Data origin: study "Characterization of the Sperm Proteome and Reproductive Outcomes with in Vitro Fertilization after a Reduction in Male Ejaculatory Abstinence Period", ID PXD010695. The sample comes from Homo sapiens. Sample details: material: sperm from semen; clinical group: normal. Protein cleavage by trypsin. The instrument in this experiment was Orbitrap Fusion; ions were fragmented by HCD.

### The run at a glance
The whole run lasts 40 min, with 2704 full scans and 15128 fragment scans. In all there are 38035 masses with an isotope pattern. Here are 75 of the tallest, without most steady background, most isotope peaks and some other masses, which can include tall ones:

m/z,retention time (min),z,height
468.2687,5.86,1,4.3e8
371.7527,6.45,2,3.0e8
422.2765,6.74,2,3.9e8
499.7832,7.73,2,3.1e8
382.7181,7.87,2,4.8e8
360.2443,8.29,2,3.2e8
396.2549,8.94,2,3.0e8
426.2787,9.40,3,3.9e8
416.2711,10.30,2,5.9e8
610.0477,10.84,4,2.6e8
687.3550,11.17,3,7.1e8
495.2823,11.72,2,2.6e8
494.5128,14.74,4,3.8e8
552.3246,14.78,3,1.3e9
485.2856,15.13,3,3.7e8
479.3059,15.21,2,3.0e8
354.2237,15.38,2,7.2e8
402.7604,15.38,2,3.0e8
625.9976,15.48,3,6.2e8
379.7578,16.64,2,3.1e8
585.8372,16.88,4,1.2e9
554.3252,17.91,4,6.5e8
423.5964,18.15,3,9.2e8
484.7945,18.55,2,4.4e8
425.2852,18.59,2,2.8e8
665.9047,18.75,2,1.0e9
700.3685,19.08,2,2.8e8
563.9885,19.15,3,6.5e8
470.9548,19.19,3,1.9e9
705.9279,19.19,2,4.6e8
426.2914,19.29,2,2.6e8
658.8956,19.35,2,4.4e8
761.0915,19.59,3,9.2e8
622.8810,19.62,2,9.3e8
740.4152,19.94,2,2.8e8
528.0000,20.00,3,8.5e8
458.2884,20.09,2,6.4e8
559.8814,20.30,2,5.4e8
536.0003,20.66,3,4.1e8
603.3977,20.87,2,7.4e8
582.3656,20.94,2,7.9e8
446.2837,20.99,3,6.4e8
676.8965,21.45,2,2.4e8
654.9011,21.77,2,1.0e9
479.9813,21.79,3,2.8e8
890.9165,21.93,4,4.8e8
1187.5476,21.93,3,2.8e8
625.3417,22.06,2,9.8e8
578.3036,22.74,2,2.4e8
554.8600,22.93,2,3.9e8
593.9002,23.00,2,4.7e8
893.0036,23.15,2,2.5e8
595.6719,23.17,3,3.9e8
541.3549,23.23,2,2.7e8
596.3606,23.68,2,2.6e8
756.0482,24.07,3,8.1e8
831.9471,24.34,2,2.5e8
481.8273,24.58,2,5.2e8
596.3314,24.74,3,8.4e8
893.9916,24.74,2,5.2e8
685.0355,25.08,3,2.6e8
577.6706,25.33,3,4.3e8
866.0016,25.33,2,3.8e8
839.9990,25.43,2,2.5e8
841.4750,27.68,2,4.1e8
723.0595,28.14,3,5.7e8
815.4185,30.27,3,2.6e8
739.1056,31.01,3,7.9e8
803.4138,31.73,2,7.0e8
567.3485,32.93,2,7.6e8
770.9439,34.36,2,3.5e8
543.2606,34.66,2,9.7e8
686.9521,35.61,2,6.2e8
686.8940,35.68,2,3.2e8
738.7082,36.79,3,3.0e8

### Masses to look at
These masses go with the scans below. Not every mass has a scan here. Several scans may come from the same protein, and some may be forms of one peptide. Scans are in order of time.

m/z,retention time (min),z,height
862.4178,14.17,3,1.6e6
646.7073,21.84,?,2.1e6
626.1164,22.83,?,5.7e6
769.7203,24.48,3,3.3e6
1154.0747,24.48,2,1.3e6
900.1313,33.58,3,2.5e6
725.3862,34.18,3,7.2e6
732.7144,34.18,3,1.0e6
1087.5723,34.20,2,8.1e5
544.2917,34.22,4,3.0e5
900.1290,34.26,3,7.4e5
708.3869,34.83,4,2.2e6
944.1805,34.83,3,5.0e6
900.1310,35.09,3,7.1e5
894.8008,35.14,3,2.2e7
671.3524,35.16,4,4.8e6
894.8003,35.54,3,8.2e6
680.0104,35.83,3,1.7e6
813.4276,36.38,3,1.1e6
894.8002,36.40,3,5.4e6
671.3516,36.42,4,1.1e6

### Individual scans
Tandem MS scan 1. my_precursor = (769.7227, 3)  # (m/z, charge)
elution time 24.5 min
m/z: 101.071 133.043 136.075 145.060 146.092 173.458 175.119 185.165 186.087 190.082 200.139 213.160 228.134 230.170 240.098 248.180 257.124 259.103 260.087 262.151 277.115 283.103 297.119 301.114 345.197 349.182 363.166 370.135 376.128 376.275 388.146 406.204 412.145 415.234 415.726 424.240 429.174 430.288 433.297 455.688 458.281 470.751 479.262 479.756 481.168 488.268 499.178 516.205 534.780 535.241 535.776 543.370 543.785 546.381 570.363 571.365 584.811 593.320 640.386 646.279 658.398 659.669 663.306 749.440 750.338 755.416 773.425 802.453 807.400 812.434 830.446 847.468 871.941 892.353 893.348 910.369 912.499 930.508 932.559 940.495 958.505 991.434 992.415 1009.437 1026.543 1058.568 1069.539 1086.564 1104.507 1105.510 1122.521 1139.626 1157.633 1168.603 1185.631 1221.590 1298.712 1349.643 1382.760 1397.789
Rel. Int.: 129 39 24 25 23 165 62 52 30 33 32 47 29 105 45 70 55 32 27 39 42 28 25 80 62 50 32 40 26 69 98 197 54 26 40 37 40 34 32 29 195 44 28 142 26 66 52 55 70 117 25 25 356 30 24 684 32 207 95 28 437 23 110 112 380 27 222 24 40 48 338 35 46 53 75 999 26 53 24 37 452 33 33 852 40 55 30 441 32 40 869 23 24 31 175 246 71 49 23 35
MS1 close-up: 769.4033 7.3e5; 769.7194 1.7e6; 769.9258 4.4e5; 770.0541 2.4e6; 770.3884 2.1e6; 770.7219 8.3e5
Peptide call: [+229.1629]-DILSN[+0.9840]GQQVLVC[+57.0215]SQEGSSR (99%)
From: ATP-dependent (S)-NAD(P)H-hydrate dehydratase (NAXD, Q8IW45)
Marked peaks: 101.071 [immonium Q]; 133.043 [immonium C(cam)]; 145.060 [int GS]; 175.119 [y1]; 185.165 [int VL-CO]; 186.087 [int GQ]; 200.139 [int QV-CO]; 213.160 [int VL]; 228.134 [int QV]; 230.170 [whole tag]; 257.124 [int QQ]; 260.087 [int SN[+0.9840]G]; 262.151 [y2]; 301.114 [int N[+0.9840]GQ]; 345.197 [b1]; 349.182 [y3]; 376.128 [int C[+57.0215]SQ]; 388.146 [int SN[+0.9840]GQ]; 406.204 [y4]; 429.174 [int N[+0.9840]GQQ]; 430.288 [a2]; 455.688 [y8 2+]; 458.281 [b2]; 543.370 [a3]; 571.365 [b3]; 640.386 [b4-H2O]; 646.279 [y6-NH3]; 658.398 [b4]; 663.306 [y6]; 750.338 [y7]; 755.416 [b5-H2O]; 773.425 [b5]; 802.453 [a6]; 812.434 [b6-H2O]; 830.446 [b6]; 892.353 [y8-H2O]; 893.348 [y8-NH3]; 910.369 [y8]; 930.508 [a7]; 940.495 [b7-H2O]; 958.505 [b7]; 991.434 [y9-H2O]; 992.415 [y9-NH3]; 1009.437 [y9]; 1058.568 [a8]; 1069.539 [b8-NH3]; 1086.564 [b8]; 1104.507 [y10-H2O]; 1105.510 [y10-H2O 13C]; 1122.521 [y10]; 1157.633 [a9]; 1168.603 [b9-NH3]; 1185.631 [b9]; 1221.590 [y11]; 1298.712 [b10]; 1349.643 [y12]; 1397.789 [b11]

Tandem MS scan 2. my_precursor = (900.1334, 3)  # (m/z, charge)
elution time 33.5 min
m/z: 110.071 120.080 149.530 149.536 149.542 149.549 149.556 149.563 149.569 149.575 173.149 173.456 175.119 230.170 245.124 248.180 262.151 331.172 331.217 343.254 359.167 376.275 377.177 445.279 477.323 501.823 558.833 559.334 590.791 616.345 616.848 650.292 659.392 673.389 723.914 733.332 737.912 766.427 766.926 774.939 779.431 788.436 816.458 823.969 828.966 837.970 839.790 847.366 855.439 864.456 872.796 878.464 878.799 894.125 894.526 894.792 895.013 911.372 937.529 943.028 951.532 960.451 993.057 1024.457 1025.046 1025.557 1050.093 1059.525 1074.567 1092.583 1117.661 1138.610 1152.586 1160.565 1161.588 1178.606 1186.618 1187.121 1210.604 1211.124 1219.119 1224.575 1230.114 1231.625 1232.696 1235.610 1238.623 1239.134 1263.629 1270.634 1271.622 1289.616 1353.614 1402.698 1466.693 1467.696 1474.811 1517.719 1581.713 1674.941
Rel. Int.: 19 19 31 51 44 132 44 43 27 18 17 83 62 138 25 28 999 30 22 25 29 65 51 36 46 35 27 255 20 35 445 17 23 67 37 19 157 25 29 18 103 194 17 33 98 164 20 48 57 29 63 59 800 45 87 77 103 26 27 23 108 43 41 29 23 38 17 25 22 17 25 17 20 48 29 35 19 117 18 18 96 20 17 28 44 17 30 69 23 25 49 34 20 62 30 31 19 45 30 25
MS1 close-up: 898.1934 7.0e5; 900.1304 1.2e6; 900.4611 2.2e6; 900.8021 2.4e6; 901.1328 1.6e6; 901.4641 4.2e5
Peptide call: [+229.1629]-TSNK[+229.1629]IDDIETVINM[+15.9949]LC[+57.0215]N[+0.9840]SR (99%)
From: Sperm equatorial segment protein 1 (SPESP1, Q6UW49)
Marked peaks: 175.119 [y1]; 230.170 [whole tag]; 245.124 [y2-NH3]; 262.151 [y2]; 331.217 [b1]; 359.167 [y3-H2O]; 377.177 [y3]; 445.279 [b4 2+]; 501.823 [b5 2+]; 559.334 [b6 2+]; 616.848 [b7 2+]; 650.292 [y5]; 673.389 [b8 2+]; 733.332 [y6-CH4SO]; 737.912 [b9 2+]; 779.431 [b10-H2O 2+]; 788.436 [b10 2+]; 828.966 [b11-H2O 2+]; 837.970 [b11 2+]; 878.799 [p-CH4SO 3+]; 894.125 [p-H2O 3+]; 911.372 [y7]; 943.028 [b13-NH3 2+]; 951.532 [b13 2+]; 960.451 [y8-CH4SO]; 1024.457 [y8]; 1025.046 [b14 2+]; 1059.525 [y9-CH4SO]; 1117.661 [b6]; 1160.565 [y10-CH4SO]; 1210.604 [b17-NH3 2+]; 1219.119 [b17 2+]; 1224.575 [y10]; 1232.696 [b7]; 1289.616 [y11-CH4SO]; 1353.614 [y11]; 1402.698 [y12-CH4SO]; 1466.693 [y12]; 1467.696 [y12 13C]; 1474.811 [b9]; 1517.719 [y13-CH4SO]; 1581.713 [y13]; 1674.941 [b11]

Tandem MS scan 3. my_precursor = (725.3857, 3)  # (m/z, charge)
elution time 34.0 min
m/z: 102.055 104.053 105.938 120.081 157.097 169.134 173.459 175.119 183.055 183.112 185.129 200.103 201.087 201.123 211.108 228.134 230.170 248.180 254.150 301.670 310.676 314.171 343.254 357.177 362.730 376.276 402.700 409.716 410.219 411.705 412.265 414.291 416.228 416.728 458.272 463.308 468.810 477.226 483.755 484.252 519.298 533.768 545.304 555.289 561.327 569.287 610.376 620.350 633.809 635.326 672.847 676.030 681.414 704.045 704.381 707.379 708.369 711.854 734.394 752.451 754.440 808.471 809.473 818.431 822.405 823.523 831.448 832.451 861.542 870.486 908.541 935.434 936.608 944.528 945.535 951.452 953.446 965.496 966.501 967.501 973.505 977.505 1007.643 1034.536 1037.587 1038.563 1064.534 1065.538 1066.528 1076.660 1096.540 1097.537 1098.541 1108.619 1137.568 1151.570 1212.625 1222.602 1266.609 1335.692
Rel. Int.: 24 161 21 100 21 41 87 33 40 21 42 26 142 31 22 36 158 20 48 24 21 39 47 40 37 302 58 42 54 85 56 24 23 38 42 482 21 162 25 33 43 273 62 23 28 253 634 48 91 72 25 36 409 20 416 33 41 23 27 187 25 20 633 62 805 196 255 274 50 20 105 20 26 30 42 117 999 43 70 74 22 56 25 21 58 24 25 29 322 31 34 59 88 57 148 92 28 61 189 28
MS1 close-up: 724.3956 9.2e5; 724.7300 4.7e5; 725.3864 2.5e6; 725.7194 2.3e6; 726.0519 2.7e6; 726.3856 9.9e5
Peptide call: [+229.1629]-STTTSDMIAEVGAAFSK[+229.1629] (99%)
From: ATP-dependent (S)-NAD(P)H-hydrate dehydratase (NAXD, Q8IW45)
Marked peaks: 102.055 [immonium E]; 104.053 [immonium M]; 120.081 [immonium F]; 157.097 [int VG]; 185.129 [int IA]; 200.103 [int GAA]; 201.087 [int AE]; 228.134 [int VGA]; 230.170 [whole tag]; 314.171 [int IAE]; 357.177 [int AEVG]; 376.276 [y1]; 463.308 [y2]; 519.298 [b3]; 610.376 [y3]; 620.350 [b4]; 681.414 [y4]; 707.379 [b5]; 734.394 [y12 2+]; 752.451 [y5]; 809.473 [y6]; 822.405 [b6]; 908.541 [y7]; 935.434 [b7-H2O]; 953.446 [b7]; 1037.587 [y8]; 1066.528 [b8]; 1108.619 [y9]; 1137.568 [b9]; 1266.609 [b10]

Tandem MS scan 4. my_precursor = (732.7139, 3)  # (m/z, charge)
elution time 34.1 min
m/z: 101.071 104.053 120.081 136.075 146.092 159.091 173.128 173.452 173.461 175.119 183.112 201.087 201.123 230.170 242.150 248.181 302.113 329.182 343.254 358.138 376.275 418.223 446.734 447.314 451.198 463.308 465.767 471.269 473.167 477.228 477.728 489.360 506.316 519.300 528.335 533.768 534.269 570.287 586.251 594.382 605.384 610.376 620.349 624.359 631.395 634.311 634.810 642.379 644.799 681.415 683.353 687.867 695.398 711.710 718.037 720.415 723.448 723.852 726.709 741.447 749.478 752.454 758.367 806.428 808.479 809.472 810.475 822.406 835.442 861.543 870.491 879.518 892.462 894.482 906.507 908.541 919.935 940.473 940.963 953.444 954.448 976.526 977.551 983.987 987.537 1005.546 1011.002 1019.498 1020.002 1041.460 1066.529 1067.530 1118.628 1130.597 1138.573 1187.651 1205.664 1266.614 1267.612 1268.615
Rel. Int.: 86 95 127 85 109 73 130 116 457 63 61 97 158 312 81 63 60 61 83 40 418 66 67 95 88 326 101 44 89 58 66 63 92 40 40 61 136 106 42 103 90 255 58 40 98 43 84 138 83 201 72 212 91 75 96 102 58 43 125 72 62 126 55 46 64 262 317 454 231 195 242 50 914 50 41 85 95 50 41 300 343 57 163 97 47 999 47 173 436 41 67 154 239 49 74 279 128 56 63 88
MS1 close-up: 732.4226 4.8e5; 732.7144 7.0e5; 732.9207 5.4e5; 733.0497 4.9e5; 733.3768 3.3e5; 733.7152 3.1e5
Against scan 3, the neutral mass is about 21.98 Da heavier. The peaks in common include scan 3's b8, y1, y2, y3, y4, y5, y6 and y7. Shifted by that mass: scan 3's y9 to 1130.597.
Peptide call: [+229.1629]-STTTSDMIAEVGAAFSK[+229.1629] + a sodium ion in place of a proton (+21.982 Da) (site open) (90%)
From: ATP-dependent (S)-NAD(P)H-hydrate dehydratase (NAXD, Q8IW45)
Marked peaks: 104.053 [immonium M]; 120.081 [immonium F]; 230.170 [whole tag]; 376.275 [y1]; 463.308 [y2]; 519.300 [b3]; 610.376 [y3]; 620.349 [b4]; 681.415 [y4]; 687.867 [y11 2+]; 726.709 [p-H2O 3+]; 752.454 [y5]; 809.472 [y6]; 822.406 [b6]; 908.541 [y7]; 940.473 [y16 2+]; 953.444 [b7]; 954.448 [b7 13C]; 1066.529 [b8]; 1130.597 [y9]

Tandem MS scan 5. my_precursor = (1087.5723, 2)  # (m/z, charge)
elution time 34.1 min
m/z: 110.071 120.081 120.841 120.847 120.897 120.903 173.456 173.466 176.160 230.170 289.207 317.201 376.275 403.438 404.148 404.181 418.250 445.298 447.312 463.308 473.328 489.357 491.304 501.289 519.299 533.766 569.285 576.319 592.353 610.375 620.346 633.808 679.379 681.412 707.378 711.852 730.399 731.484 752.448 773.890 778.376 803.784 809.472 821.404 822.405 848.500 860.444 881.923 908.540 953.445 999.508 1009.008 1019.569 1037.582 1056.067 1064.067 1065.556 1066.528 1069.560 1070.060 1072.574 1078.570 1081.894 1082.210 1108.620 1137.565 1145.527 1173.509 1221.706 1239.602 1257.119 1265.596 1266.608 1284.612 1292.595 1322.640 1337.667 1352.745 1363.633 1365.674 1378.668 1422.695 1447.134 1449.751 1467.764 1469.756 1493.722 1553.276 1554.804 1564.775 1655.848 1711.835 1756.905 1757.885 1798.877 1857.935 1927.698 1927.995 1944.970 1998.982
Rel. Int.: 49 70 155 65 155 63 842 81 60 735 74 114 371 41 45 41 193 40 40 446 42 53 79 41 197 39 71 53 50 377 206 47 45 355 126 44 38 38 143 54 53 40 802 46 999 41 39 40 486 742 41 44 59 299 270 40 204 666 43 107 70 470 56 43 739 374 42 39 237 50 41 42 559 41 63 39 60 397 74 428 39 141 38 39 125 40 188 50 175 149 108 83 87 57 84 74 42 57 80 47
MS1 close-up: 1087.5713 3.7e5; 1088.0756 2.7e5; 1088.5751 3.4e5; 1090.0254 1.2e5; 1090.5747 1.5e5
The same neutral mass as scan 3, at another charge and at about the same time. Shared peaks include scan 3's y2, y3, y4, y5, y6, y7, y8 and y9.
Peptide call: [+229.1629]-STTTSDMIAEVGAAFSK[+229.1629] (99%)
From: ATP-dependent (S)-NAD(P)H-hydrate dehydratase (NAXD, Q8IW45)
Marked peaks: 120.081 [immonium F]; 230.170 [whole tag]; 289.207 [a1]; 317.201 [b1]; 376.275 [y1]; 418.250 [b2]; 445.298 [y2-H2O]; 463.308 [y2]; 491.304 [a3]; 501.289 [b3-H2O]; 519.299 [b3]; 592.353 [a4]; 610.375 [y3]; 620.346 [b4]; 679.379 [a5]; 681.412 [y4]; 707.378 [b5]; 752.448 [y5]; 809.472 [y6]; 822.405 [b6]; 908.540 [y7]; 953.445 [b7]; 1019.569 [y8-H2O]; 1037.582 [y8]; 1066.528 [b8]; 1078.570 [p-H2O 2+]; 1108.620 [y9]; 1137.565 [b9]; 1221.706 [y10]; 1266.608 [b10]; 1352.745 [y11]; 1365.674 [b11]; 1422.695 [b12]; 1449.751 [y12-H2O]; 1467.764 [y12]; 1493.722 [b13]; 1554.804 [y13]; 1564.775 [b14]; 1655.848 [y14]; 1711.835 [b15]; 1756.905 [y15]; 1798.877 [b16]; 1857.935 [y16]

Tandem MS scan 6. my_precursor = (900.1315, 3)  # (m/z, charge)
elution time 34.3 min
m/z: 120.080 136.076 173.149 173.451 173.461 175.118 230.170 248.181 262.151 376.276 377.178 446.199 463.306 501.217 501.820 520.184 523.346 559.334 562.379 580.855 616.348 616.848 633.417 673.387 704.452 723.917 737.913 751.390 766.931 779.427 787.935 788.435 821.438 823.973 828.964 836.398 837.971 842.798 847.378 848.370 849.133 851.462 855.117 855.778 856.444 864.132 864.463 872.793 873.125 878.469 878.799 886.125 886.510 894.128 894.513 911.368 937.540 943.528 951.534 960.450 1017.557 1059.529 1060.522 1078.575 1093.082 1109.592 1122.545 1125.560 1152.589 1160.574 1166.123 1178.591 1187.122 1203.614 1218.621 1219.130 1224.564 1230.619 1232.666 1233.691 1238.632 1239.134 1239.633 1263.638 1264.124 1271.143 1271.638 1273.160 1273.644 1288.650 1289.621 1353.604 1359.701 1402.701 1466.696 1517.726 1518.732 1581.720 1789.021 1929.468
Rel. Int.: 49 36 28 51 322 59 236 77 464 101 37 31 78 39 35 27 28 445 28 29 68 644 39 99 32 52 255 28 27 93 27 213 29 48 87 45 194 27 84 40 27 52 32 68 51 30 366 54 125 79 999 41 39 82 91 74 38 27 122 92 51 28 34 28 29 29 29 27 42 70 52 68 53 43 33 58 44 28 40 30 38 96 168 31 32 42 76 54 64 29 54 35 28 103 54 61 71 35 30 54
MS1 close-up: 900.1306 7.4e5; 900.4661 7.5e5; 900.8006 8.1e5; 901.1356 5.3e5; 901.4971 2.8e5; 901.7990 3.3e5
The same precursor as scan 2. Shared peaks include scan 2's y1, y2, y3, y7, y10, y11, y12 and y13.
Peptide call: [+229.1629]-TSNK[+229.1629]IDDIETVINM[+15.9949]LC[+57.0215]N[+0.9840]SR (99%)
From: Sperm equatorial segment protein 1 (SPESP1, Q6UW49)
Marked peaks: 175.118 [y1]; 230.170 [whole tag]; 262.151 [y2]; 377.178 [y3]; 501.820 [b5 2+]; 520.184 [y4-NH3]; 559.334 [b6 2+]; 616.848 [b7 2+]; 673.387 [b8 2+]; 737.913 [b9 2+]; 779.427 [b10-H2O 2+]; 788.435 [b10 2+]; 828.964 [b11-H2O 2+]; 837.971 [b11 2+]; 847.378 [y7-CH4SO]; 878.799 [p-CH4SO 3+]; 894.128 [p-H2O 3+]; 894.513 [b12 2+]; 911.368 [y7]; 951.534 [b13 2+]; 960.450 [y8-CH4SO]; 1059.529 [y9-CH4SO]; 1152.589 [b16-H2O 2+]; 1160.574 [y10-CH4SO]; 1219.130 [b17 2+]; 1224.564 [y10]; 1289.621 [y11-CH4SO]; 1353.604 [y11]; 1402.701 [y12-CH4SO]; 1466.696 [y12]; 1517.726 [y13-CH4SO]; 1518.732 [y13-CH4SO 13C]; 1581.720 [y13]

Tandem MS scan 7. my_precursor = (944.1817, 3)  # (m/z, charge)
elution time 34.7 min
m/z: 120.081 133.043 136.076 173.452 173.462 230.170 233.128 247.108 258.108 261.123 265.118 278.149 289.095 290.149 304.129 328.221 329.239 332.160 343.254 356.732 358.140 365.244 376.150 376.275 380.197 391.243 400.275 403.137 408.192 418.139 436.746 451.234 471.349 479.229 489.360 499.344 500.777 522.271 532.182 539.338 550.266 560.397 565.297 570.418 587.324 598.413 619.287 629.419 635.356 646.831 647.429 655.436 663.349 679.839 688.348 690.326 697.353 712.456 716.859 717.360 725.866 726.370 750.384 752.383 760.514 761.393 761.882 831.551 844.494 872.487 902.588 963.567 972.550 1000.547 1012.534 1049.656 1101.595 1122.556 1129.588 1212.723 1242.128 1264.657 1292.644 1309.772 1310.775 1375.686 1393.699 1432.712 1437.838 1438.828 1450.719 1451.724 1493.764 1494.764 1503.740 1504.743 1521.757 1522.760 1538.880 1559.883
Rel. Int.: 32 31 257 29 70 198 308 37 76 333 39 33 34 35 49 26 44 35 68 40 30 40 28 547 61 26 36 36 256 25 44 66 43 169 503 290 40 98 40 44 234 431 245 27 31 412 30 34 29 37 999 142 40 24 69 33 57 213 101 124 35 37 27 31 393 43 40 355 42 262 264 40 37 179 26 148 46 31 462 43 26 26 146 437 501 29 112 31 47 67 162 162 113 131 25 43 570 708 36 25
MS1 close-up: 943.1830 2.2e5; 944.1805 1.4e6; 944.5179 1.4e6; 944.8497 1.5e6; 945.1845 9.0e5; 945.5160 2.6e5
Peptide call: [+229.1629]-IGVVGGC[+57.0215]QEYTGAPYFAAISALK[+229.1629] (99%)
From: ATP-dependent (S)-NAD(P)H-hydrate dehydratase (NAXD, Q8IW45)
Marked peaks: 120.081 [immonium F]; 133.043 [immonium C(cam)]; 136.076 [immonium Y]; 230.170 [whole tag]; 233.128 [int PY-CO]; 247.108 [int YT-H2O]; 258.108 [int QE]; 261.123 [int PY]; 265.118 [int YT]; 289.095 [int C[+57.0215]Q]; 290.149 [int FAA]; 332.160 [int APY]; 343.254 [b1]; 376.275 [y1]; 400.275 [b2]; 403.137 [int GGC[+57.0215]Q]; 408.192 [int PYF]; 418.139 [int C[+57.0215]QE]; 471.349 [a3]; 479.229 [int APYF]; 489.360 [y2]; 499.344 [b3]; 550.266 [int PYFAA]; 560.397 [y3]; 570.418 [a4]; 598.413 [b4]; 629.419 [y4-H2O]; 647.429 [y4]; 655.436 [b5]; 663.349 [int PYFAAI]; 712.456 [b6]; 760.514 [y5]; 831.551 [y6]; 844.494 [a7]; 872.487 [b7]; 902.588 [y7]; 972.550 [a8]; 1000.547 [b8]; 1049.656 [y8]; 1101.595 [a9]; 1129.588 [b9]; 1212.723 [y9]; 1264.657 [a10]; 1292.644 [b10]; 1309.772 [y10]; 1310.775 [y10 13C]; 1375.686 [b11-H2O]; 1393.699 [b11]; 1432.712 [b12-H2O]; 1437.838 [y12]; 1450.719 [b12]; 1451.724 [b12 13C]; 1493.764 [a13]; 1494.764 [a13 13C]; 1503.740 [b13-H2O]; 1504.743 [b13-NH3]; 1521.757 [b13]; 1522.760 [b13 13C]; 1538.880 [y13]

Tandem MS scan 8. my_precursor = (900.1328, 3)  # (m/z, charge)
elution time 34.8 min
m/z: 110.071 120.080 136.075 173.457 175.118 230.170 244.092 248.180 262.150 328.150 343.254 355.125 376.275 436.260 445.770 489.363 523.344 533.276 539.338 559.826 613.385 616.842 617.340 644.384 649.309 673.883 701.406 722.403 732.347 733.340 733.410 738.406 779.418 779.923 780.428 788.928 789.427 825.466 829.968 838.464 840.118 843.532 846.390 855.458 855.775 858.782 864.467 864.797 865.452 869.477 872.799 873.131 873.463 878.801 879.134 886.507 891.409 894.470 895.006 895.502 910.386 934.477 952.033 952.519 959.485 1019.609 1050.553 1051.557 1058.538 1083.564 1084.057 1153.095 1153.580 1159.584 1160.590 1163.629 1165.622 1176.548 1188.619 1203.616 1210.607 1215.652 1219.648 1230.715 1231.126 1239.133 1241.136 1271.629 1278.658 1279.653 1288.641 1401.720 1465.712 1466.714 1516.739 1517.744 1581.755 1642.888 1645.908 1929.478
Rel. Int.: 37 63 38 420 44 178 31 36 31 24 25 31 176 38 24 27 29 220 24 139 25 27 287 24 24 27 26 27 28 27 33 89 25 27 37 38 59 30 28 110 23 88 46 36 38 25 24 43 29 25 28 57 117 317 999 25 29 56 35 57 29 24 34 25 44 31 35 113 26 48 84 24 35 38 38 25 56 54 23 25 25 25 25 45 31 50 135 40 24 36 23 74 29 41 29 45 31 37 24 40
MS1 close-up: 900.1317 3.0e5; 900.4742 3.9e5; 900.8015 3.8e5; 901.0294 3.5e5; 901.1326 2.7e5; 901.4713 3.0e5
Peptide call: [+229.1629]-TSN[+0.9840]K[+229.1629]IDDIETVINM[+15.9949]LC[+57.0215]NSR (98%)
From: Sperm equatorial segment protein 1 (SPESP1, Q6UW49)
Marked peaks: 175.118 [y1]; 230.170 [whole tag]; 262.150 [y2]; 445.770 [b4 2+]; 533.276 [b3]; 559.826 [b6 2+]; 617.340 [b7 2+]; 649.309 [y5]; 673.883 [b8 2+]; 701.406 [int N[+0.9840]K[+229.1629]ID]; 732.347 [y6-CH4SO]; 738.406 [b9 2+]; 779.923 [b10-H2O 2+]; 780.428 [b10-H2O 2+ 13C]; 788.928 [b10 2+]; 789.427 [b10 2+ 13C]; 838.464 [b11 2+]; 846.390 [y7-CH4SO]; 878.801 [p-CH4SO 3+]; 895.006 [b12 2+]; 895.502 [b12 2+ 13C]; 910.386 [y7]; 952.033 [b13 2+]; 1051.557 [y16-CH4SO 2+]; 1058.538 [y9-CH4SO]; 1083.564 [y16 2+]; 1084.057 [y16 2+ 13C]; 1153.095 [b16-H2O 2+]; 1153.580 [b16-NH3 2+]; 1159.584 [y10-CH4SO]; 1160.590 [y10-CH4SO 13C]; 1210.607 [b17-NH3 2+]; 1215.652 [b7-H2O]; 1401.720 [y12-CH4SO]; 1465.712 [y12]; 1466.714 [y12 13C]; 1516.739 [y13-CH4SO]; 1517.744 [y13-CH4SO 13C]

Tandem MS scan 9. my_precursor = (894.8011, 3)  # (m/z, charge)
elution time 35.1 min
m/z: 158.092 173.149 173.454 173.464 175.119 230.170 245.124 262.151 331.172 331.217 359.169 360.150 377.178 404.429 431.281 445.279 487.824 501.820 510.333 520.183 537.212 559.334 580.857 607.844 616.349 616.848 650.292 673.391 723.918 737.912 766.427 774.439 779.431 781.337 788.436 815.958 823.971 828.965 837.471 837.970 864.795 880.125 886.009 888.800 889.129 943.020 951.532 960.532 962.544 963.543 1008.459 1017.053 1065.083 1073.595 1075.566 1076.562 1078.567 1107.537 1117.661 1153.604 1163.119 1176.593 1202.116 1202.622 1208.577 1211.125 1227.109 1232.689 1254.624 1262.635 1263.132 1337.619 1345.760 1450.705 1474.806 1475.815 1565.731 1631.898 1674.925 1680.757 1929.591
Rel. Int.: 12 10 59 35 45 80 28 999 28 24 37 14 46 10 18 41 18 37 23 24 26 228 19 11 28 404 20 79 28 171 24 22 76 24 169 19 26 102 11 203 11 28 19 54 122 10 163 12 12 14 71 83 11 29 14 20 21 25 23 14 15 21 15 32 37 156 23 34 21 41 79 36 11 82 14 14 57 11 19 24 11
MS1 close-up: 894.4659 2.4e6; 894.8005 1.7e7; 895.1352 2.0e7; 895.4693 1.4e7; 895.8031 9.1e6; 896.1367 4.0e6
Compared with scan 6, the neutral mass is about 15.99 Da lighter. Recurring here: that scan's b8 2+, b9 2+, b10 2+, b11 2+, b13 2+, y1, y2 and y3. Shifted by that mass, divided by the ion's charge: scan 6's b17 2+ to 1211.125, y10 to 1208.577, y11 to 1337.619, y12 to 1450.705, y13 to 1565.731.
Peptide call: [+229.1629]-TSNK[+229.1629]IDDIETVINMLC[+57.0215]N[+0.9840]SR (99%)
From: Sperm equatorial segment protein 1 (SPESP1, Q6UW49)
Marked peaks: 158.092 [y1-NH3]; 175.119 [y1]; 230.170 [whole tag]; 245.124 [y2-NH3]; 262.151 [y2]; 331.217 [b1]; 359.169 [y3-H2O]; 360.150 [y3-NH3]; 377.178 [y3]; 445.279 [b4 2+]; 501.820 [b5 2+]; 520.183 [y4-NH3]; 537.212 [y4]; 559.334 [b6 2+]; 607.844 [b7-H2O 2+]; 616.848 [b7 2+]; 650.292 [y5]; 673.391 [b8 2+]; 737.912 [b9 2+]; 779.431 [b10-H2O 2+]; 781.337 [y6]; 788.436 [b10 2+]; 828.965 [b11-H2O 2+]; 837.970 [b11 2+]; 888.800 [p-H2O 3+]; 889.129 [p-NH3 3+]; 943.020 [b13-NH3 2+]; 951.532 [b13 2+]; 1008.459 [y8]; 1017.053 [b14 2+]; 1065.083 [b15-NH3 2+]; 1073.595 [b15 2+]; 1107.537 [y9]; 1117.661 [b6]; 1153.604 [b16 2+]; 1176.593 [y18 2+]; 1202.116 [b17-H2O 2+]; 1202.622 [b17-H2O 2+ 13C]; 1208.577 [y10]; 1211.125 [b17 2+]; 1232.689 [b7]; 1337.619 [y11]; 1450.705 [y12]; 1474.806 [b9]; 1475.815 [b9 13C]; 1565.731 [y13]; 1674.925 [b11]; 1680.757 [y14]

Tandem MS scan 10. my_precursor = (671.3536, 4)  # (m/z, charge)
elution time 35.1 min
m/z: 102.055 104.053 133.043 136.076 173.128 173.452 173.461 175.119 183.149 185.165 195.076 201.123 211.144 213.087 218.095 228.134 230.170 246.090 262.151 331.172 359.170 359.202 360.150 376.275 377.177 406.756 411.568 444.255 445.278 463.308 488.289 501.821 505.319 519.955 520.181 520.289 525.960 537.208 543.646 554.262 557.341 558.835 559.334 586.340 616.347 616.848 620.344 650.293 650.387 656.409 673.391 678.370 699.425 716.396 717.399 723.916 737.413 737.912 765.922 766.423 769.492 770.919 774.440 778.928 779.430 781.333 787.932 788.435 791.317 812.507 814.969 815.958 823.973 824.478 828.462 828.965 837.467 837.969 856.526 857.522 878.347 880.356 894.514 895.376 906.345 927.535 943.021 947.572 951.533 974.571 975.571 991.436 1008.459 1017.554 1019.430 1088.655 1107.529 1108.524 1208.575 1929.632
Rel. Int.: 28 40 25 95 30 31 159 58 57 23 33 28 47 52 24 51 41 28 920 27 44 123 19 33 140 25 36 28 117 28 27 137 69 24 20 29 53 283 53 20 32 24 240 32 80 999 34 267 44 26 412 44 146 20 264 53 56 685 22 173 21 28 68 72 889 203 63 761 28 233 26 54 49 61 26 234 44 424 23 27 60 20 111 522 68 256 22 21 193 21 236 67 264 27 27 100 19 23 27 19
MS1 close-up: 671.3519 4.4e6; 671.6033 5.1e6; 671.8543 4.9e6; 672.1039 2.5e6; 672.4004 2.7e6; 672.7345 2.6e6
The same neutral mass as scan 9, in a different charge state and at about the same time. Shared peaks include scan 9's y2, y3, y4, y5, y6, y8, y9 and y10.
Peptide call: [+229.1629]-TSNK[+229.1629]IDDIETVINMLC[+57.0215]N[+0.9840]SR (99%)
From: Sperm equatorial segment protein 1 (SPESP1, Q6UW49)
Marked peaks: 102.055 [immonium E]; 104.053 [immonium M]; 133.043 [immonium C(cam)]; 173.128 [int TV-CO]; 175.119 [y1]; 201.123 [int TV]; 218.095 [int NM-CO]; 228.134 [int IN]; 230.170 [whole tag]; 246.090 [int NM]; 262.151 [y2]; 359.170 [y3-H2O]; 360.150 [y3-NH3]; 377.177 [y3]; 445.278 [b4 2+]; 501.821 [b5 2+]; 520.181 [y4-NH3]; 537.208 [y4]; 559.334 [b6 2+]; 616.848 [b7 2+]; 650.293 [y5]; 673.391 [b8 2+]; 737.912 [b9 2+]; 779.430 [b10-H2O 2+]; 781.333 [y6]; 788.435 [b10 2+]; 828.965 [b11-H2O 2+]; 837.969 [b11 2+]; 878.347 [y7-NH3]; 894.514 [b12 2+]; 895.376 [y7]; 943.021 [b13-NH3 2+]; 951.533 [b13 2+]; 991.436 [y8-NH3]; 1008.459 [y8]; 1107.529 [y9]; 1108.524 [y9 13C]; 1208.575 [y10]

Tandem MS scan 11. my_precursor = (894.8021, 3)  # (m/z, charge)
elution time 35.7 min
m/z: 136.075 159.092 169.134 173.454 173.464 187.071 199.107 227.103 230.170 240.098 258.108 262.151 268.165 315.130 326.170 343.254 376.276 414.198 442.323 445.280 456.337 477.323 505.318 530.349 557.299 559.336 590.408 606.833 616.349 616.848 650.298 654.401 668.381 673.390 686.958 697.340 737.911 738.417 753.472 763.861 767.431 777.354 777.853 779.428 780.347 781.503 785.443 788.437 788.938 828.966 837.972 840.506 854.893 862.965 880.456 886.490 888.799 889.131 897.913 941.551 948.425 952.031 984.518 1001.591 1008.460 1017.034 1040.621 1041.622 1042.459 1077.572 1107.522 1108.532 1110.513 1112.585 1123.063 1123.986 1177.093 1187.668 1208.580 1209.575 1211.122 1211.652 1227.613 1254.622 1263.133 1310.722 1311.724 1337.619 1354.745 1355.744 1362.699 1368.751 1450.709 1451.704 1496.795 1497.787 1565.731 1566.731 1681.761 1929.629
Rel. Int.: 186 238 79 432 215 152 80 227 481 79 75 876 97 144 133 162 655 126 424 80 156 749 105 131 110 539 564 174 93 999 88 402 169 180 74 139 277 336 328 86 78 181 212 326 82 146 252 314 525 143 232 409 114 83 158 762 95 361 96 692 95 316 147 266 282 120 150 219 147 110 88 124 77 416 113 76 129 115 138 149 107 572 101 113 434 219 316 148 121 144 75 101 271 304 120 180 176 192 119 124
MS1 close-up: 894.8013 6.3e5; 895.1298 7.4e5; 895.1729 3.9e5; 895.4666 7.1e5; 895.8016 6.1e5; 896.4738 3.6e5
Same neutral mass as scan 10, at another charge. A modification may sit on another residue here, which would move the fragments between the two sites. The peaks in common include scan 10's b8 2+, b9 2+, b10 2+, b11 2+, y2, y8, y9 and y10.
Peptide call: [+229.1629]-TSNK[+229.1629]IDDIETVIN[+0.9840]MLC[+57.0215]NSR (55%) / [+229.1629]-TSNK[+229.1629]IDDIETVINMLC[+57.0215]N[+0.9840]SR (40%)
From: Sperm equatorial segment protein 1 (SPESP1, Q6UW49)
Marked peaks under the best match: 230.170 [whole tag]; 262.151 [y2]; 445.280 [b4 2+]; 559.336 [b6 2+]; 616.848 [b7 2+]; 673.390 [b8 2+]; 737.911 [b9 2+]; 738.417 [b9 2+ 13C]; 779.428 [b10-H2O 2+]; 780.347 [y6]; 788.437 [b10 2+]; 788.938 [b10 2+ 13C]; 828.966 [b11-H2O 2+]; 837.972 [b11 2+]; 888.799 [p-H2O 3+]; 889.131 [p-NH3 3+]; 952.031 [b13 2+]; 1008.460 [y8]; 1107.522 [y9]; 1208.580 [y10]; 1209.575 [y10 13C]; 1211.122 [b17 2+]; 1337.619 [y11]; 1450.709 [y12]; 1451.704 [y12 13C]; 1565.731 [y13]; 1566.731 [y13 13C]

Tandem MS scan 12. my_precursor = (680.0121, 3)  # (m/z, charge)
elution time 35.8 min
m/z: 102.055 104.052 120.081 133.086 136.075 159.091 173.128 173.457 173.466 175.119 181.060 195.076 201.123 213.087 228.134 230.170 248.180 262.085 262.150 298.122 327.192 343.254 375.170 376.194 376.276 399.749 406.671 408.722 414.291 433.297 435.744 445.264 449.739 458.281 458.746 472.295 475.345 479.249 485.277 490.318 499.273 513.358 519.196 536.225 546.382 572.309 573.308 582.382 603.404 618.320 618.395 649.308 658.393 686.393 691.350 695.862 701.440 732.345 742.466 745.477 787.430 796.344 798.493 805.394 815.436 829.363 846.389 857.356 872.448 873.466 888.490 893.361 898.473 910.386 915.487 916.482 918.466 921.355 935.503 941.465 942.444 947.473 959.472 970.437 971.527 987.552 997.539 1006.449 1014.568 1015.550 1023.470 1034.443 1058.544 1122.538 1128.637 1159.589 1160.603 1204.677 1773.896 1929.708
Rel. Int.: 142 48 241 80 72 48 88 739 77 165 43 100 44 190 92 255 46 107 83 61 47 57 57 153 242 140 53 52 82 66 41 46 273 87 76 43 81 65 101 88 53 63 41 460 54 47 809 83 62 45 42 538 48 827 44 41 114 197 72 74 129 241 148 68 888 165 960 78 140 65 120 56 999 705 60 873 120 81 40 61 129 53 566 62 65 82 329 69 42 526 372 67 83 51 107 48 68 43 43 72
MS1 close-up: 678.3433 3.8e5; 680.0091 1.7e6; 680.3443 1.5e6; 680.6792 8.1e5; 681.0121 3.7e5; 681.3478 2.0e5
Relative to scan 8, this peptide measures about 660.36 Da lighter. Recurring here: that scan's y1, y2, y5 and y7.
Peptide call: [+229.1629]-IDDIETVINM[+15.9949]LC[+57.0215]NSR (99%)
From: Sperm equatorial segment protein 1 (SPESP1, Q6UW49)
Marked peaks: 102.055 [immonium E]; 104.052 [immonium M]; 173.128 [int TV-CO]; 175.119 [y1]; 201.123 [int TV]; 228.134 [int IN]; 230.170 [whole tag]; 262.085 [int NM[+15.9949]]; 262.150 [y2]; 343.254 [b1]; 375.170 [int INM[+15.9949]]; 376.194 [y3]; 458.281 [b2]; 519.196 [y4-NH3]; 536.225 [y4]; 573.308 [b3]; 649.308 [y5]; 658.393 [a4]; 686.393 [b4]; 732.345 [y6-CH4SO]; 796.344 [y6]; 815.436 [b5]; 846.389 [y7-CH4SO]; 888.490 [a6]; 893.361 [y7-NH3]; 898.473 [b6-H2O]; 910.386 [y7]; 916.482 [b6]; 959.472 [y8-CH4SO]; 987.552 [a7]; 997.539 [b7-H2O]; 1006.449 [y8-NH3]; 1015.550 [b7]; 1023.470 [y8]; 1058.544 [y9-CH4SO]; 1122.538 [y9]; 1128.637 [b8]; 1159.589 [y10-CH4SO]

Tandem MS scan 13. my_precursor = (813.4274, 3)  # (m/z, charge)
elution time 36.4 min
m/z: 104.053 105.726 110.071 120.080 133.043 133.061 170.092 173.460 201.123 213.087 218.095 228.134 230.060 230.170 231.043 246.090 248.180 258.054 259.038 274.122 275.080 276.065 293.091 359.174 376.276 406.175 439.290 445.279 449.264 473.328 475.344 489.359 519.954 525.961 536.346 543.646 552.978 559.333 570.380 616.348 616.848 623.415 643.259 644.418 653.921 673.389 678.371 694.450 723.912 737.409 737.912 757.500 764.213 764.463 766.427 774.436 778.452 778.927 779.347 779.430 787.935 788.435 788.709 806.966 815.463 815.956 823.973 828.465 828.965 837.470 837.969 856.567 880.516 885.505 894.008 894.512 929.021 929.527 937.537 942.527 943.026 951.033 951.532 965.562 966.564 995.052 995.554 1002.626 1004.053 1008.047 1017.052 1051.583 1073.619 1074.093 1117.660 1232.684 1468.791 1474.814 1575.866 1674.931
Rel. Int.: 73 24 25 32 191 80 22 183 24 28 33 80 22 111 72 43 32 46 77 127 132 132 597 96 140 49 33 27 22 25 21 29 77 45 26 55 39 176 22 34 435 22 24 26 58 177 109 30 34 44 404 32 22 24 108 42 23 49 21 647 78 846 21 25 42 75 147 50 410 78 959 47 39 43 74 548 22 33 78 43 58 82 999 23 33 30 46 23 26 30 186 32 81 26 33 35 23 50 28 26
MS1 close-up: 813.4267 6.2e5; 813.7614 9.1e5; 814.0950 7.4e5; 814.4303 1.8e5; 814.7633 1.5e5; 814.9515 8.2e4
Compared with scan 9, the neutral mass is about 244.12 Da lighter. The peaks in common include scan 9's b8 2+, b9, b9 2+, b10 2+, b11, b11 2+, b13 2+ and b14 2+. Moved by the same mass: that scan's y3 to 133.061 (y1 here), y4 to 293.091 (y2 here), y5 to 406.175 (y3 here).
Peptide call: [+229.1629]-TSNK[+229.1629]IDDIETVINMLC[+57.0215]N (99%)
From: Sperm equatorial segment protein 1 (SPESP1, Q6UW49)
Marked peaks: 104.053 [immonium M]; 133.043 [immonium C(cam)]; 133.061 [y1]; 201.123 [int TV]; 218.095 [int NM-CO]; 228.134 [int IN]; 230.170 [whole tag]; 246.090 [int NM]; 274.122 [int LC[+57.0215]]; 275.080 [y2-H2O]; 276.065 [y2-NH3]; 293.091 [y2]; 359.174 [int INM]; 406.175 [y3]; 445.279 [b4 2+]; 559.333 [b6 2+]; 616.848 [b7 2+]; 673.389 [b8 2+]; 737.912 [b9 2+]; 779.430 [b10-H2O 2+]; 788.435 [b10 2+]; 828.965 [b11-H2O 2+]; 837.969 [b11 2+]; 885.505 [b12-H2O 2+]; 894.512 [b12 2+]; 942.527 [b13-H2O 2+]; 943.026 [b13-NH3 2+]; 951.532 [b13 2+]; 1002.626 [b5]; 1008.047 [b14-H2O 2+]; 1017.052 [b14 2+]; 1117.660 [b6]; 1232.684 [b7]; 1474.814 [b9]; 1575.866 [b10]; 1674.931 [b11]

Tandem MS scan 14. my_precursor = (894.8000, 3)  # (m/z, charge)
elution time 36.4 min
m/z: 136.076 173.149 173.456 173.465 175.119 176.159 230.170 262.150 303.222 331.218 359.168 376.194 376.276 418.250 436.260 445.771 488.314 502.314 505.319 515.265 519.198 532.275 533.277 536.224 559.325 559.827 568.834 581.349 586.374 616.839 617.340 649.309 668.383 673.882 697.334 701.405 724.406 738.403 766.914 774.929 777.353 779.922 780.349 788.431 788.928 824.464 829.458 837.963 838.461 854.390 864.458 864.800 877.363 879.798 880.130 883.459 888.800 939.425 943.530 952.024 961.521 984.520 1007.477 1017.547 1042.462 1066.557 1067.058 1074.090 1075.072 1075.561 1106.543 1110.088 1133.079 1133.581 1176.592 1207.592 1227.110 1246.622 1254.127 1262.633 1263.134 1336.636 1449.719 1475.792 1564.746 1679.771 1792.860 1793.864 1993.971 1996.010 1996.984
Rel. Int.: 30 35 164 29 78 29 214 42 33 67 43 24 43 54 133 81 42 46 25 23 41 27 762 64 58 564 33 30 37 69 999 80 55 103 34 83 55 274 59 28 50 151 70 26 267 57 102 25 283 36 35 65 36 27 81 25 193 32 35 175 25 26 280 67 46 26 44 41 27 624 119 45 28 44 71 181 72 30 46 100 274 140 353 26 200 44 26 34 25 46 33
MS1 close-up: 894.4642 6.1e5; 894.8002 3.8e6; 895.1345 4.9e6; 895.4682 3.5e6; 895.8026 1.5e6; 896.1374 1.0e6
The same precursor as scan 9. A modification may sit on another residue here, which would move the fragments between the two sites. The peaks in common include scan 9's b1, y1, y2 and y18 2+.
Peptide call: [+229.1629]-TSN[+0.9840]K[+229.1629]IDDIETVINMLC[+57.0215]NSR (99%)
From: Sperm equatorial segment protein 1 (SPESP1, Q6UW49)
Marked peaks: 175.119 [y1]; 230.170 [whole tag]; 262.150 [y2]; 303.222 [a1]; 331.218 [b1]; 359.168 [y3-NH3]; 376.194 [y3]; 418.250 [b2]; 445.771 [b4 2+]; 502.314 [b5 2+]; 515.265 [b3-H2O]; 519.198 [y4-NH3]; 533.277 [b3]; 536.224 [y4]; 559.827 [b6 2+]; 586.374 [int N[+0.9840]K[+229.1629]I]; 617.340 [b7 2+]; 649.309 [y5]; 673.882 [b8 2+]; 701.405 [int N[+0.9840]K[+229.1629]ID]; 738.403 [b9 2+]; 779.922 [b10-H2O 2+]; 780.349 [y6]; 788.928 [b10 2+]; 829.458 [b11-H2O 2+]; 838.461 [b11 2+]; 877.363 [y7-NH3]; 888.800 [p-H2O 3+]; 952.024 [b13 2+]; 1007.477 [y8]; 1017.547 [b14 2+]; 1066.557 [y16-H2O 2+]; 1067.058 [y16-H2O 2+ 13C]; 1074.090 [b15 2+]; 1075.561 [y16 2+]; 1106.543 [y9]; 1133.079 [y17 2+]; 1133.581 [y17 2+ 13C]; 1176.592 [y18 2+]; 1207.592 [y10]; 1336.636 [y11]; 1449.719 [y12]; 1475.792 [b9]; 1564.746 [y13]; 1679.771 [y14]; 1792.860 [y15]; 1793.864 [y15 13C]

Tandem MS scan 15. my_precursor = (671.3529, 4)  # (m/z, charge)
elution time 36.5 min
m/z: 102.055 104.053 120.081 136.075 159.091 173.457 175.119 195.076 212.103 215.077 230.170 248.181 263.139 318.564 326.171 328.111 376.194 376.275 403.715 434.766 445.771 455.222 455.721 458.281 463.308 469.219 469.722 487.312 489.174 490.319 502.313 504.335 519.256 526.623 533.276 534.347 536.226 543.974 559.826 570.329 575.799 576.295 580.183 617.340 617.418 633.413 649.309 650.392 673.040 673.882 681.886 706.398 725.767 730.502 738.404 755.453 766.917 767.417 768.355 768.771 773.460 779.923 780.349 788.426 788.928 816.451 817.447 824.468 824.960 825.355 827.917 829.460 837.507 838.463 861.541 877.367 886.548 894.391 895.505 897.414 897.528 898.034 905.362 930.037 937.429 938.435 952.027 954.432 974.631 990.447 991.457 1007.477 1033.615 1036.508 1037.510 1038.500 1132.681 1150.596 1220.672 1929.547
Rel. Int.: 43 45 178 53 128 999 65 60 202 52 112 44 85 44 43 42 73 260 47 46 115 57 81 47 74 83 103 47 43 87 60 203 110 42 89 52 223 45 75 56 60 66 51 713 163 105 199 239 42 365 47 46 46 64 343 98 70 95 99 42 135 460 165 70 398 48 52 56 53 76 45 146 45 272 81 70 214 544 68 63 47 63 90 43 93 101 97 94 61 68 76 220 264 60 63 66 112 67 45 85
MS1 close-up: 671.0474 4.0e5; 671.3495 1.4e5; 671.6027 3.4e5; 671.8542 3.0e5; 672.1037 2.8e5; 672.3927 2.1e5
Same neutral mass as scan 14, at another charge and at about the same time. Recurring here: scan 14's b11 2+, b13 2+, y1, y3, y4, y5, y6 and y8.
Peptide call: [+229.1629]-TSN[+0.9840]K[+229.1629]IDDIETVINMLC[+57.0215]NSR (95%)
From: Sperm equatorial segment protein 1 (SPESP1, Q6UW49)
Marked peaks: 102.055 [immonium E]; 104.053 [immonium M]; 175.119 [y1]; 230.170 [whole tag]; 376.194 [y3]; 445.771 [b4 2+]; 502.313 [b5 2+]; 533.276 [b3]; 536.226 [y4]; 559.826 [b6 2+]; 617.340 [b7 2+]; 649.309 [y5]; 673.882 [b8 2+]; 738.404 [b9 2+]; 779.923 [b10-H2O 2+]; 780.349 [y6]; 788.928 [b10 2+]; 829.460 [b11-H2O 2+]; 838.463 [b11 2+]; 877.367 [y7-NH3]; 894.391 [y7]; 952.027 [b13 2+]; 990.447 [y8-NH3]; 991.457 [y8-NH3 13C]; 1007.477 [y8]

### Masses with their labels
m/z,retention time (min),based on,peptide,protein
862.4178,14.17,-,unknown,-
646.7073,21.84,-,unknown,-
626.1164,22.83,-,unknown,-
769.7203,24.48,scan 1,[+229.1629]-DILSN[+0.9840]GQQVLVC[+57.0215]SQEGSSR,NAXD
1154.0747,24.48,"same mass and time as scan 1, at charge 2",[+229.1629]-DILSN[+0.9840]GQQVLVC[+57.0215]SQEGSSR,NAXD
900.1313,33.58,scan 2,[+229.1629]-TSNK[+229.1629]IDDIETVINM[+15.9949]LC[+57.0215]N[+0.9840]SR,SPESP1
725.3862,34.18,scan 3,[+229.1629]-STTTSDMIAEVGAAFSK[+229.1629],NAXD
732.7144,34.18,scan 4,[+229.1629]-STTTSDMIAEVGAAFSK[+229.1629] with a sodium ion in place of a proton (+21.982 Da); the site is not settled,NAXD
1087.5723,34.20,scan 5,[+229.1629]-STTTSDMIAEVGAAFSK[+229.1629],NAXD
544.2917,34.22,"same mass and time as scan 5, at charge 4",[+229.1629]-STTTSDMIAEVGAAFSK[+229.1629],NAXD
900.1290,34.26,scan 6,[+229.1629]-TSNK[+229.1629]IDDIETVINM[+15.9949]LC[+57.0215]N[+0.9840]SR,SPESP1
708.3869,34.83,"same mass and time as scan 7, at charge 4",[+229.1629]-IGVVGGC[+57.0215]QEYTGAPYFAAISALK[+229.1629],NAXD
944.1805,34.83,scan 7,[+229.1629]-IGVVGGC[+57.0215]QEYTGAPYFAAISALK[+229.1629],NAXD
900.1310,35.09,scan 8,[+229.1629]-TSN[+0.9840]K[+229.1629]IDDIETVINM[+15.9949]LC[+57.0215]NSR,SPESP1
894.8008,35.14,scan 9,[+229.1629]-TSNK[+229.1629]IDDIETVINMLC[+57.0215]N[+0.9840]SR,SPESP1
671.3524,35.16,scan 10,[+229.1629]-TSNK[+229.1629]IDDIETVINMLC[+57.0215]N[+0.9840]SR,SPESP1
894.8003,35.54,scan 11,[+229.1629]-TSNK[+229.1629]IDDIETVIN[+0.9840]MLC[+57.0215]NSR (site uncertain),SPESP1
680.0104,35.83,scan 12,[+229.1629]-IDDIETVINM[+15.9949]LC[+57.0215]NSR,SPESP1
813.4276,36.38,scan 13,[+229.1629]-TSNK[+229.1629]IDDIETVINMLC[+57.0215]N,SPESP1
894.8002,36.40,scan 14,[+229.1629]-TSN[+0.9840]K[+229.1629]IDDIETVINMLC[+57.0215]NSR,SPESP1
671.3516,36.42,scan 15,[+229.1629]-TSN[+0.9840]K[+229.1629]IDDIETVINMLC[+57.0215]NSR,SPESP1

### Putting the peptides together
- Scans 1, 3, 4, 5 and 7: 3 peptides of ATP-dependent (S)-NAD(P)H-hydrate dehydratase (NAXD, Q8IW45). These scans cover residues 76-98, 250-268 and 327-343 of its 347 residues.
- Scans 2, 6, 8, 9, 10, 11, 12, 13, 14 and 15: 3 peptides of Sperm equatorial segment protein 1 (SPESP1, Q6UW49). These scans cover residues 289-307 of its 350 residues.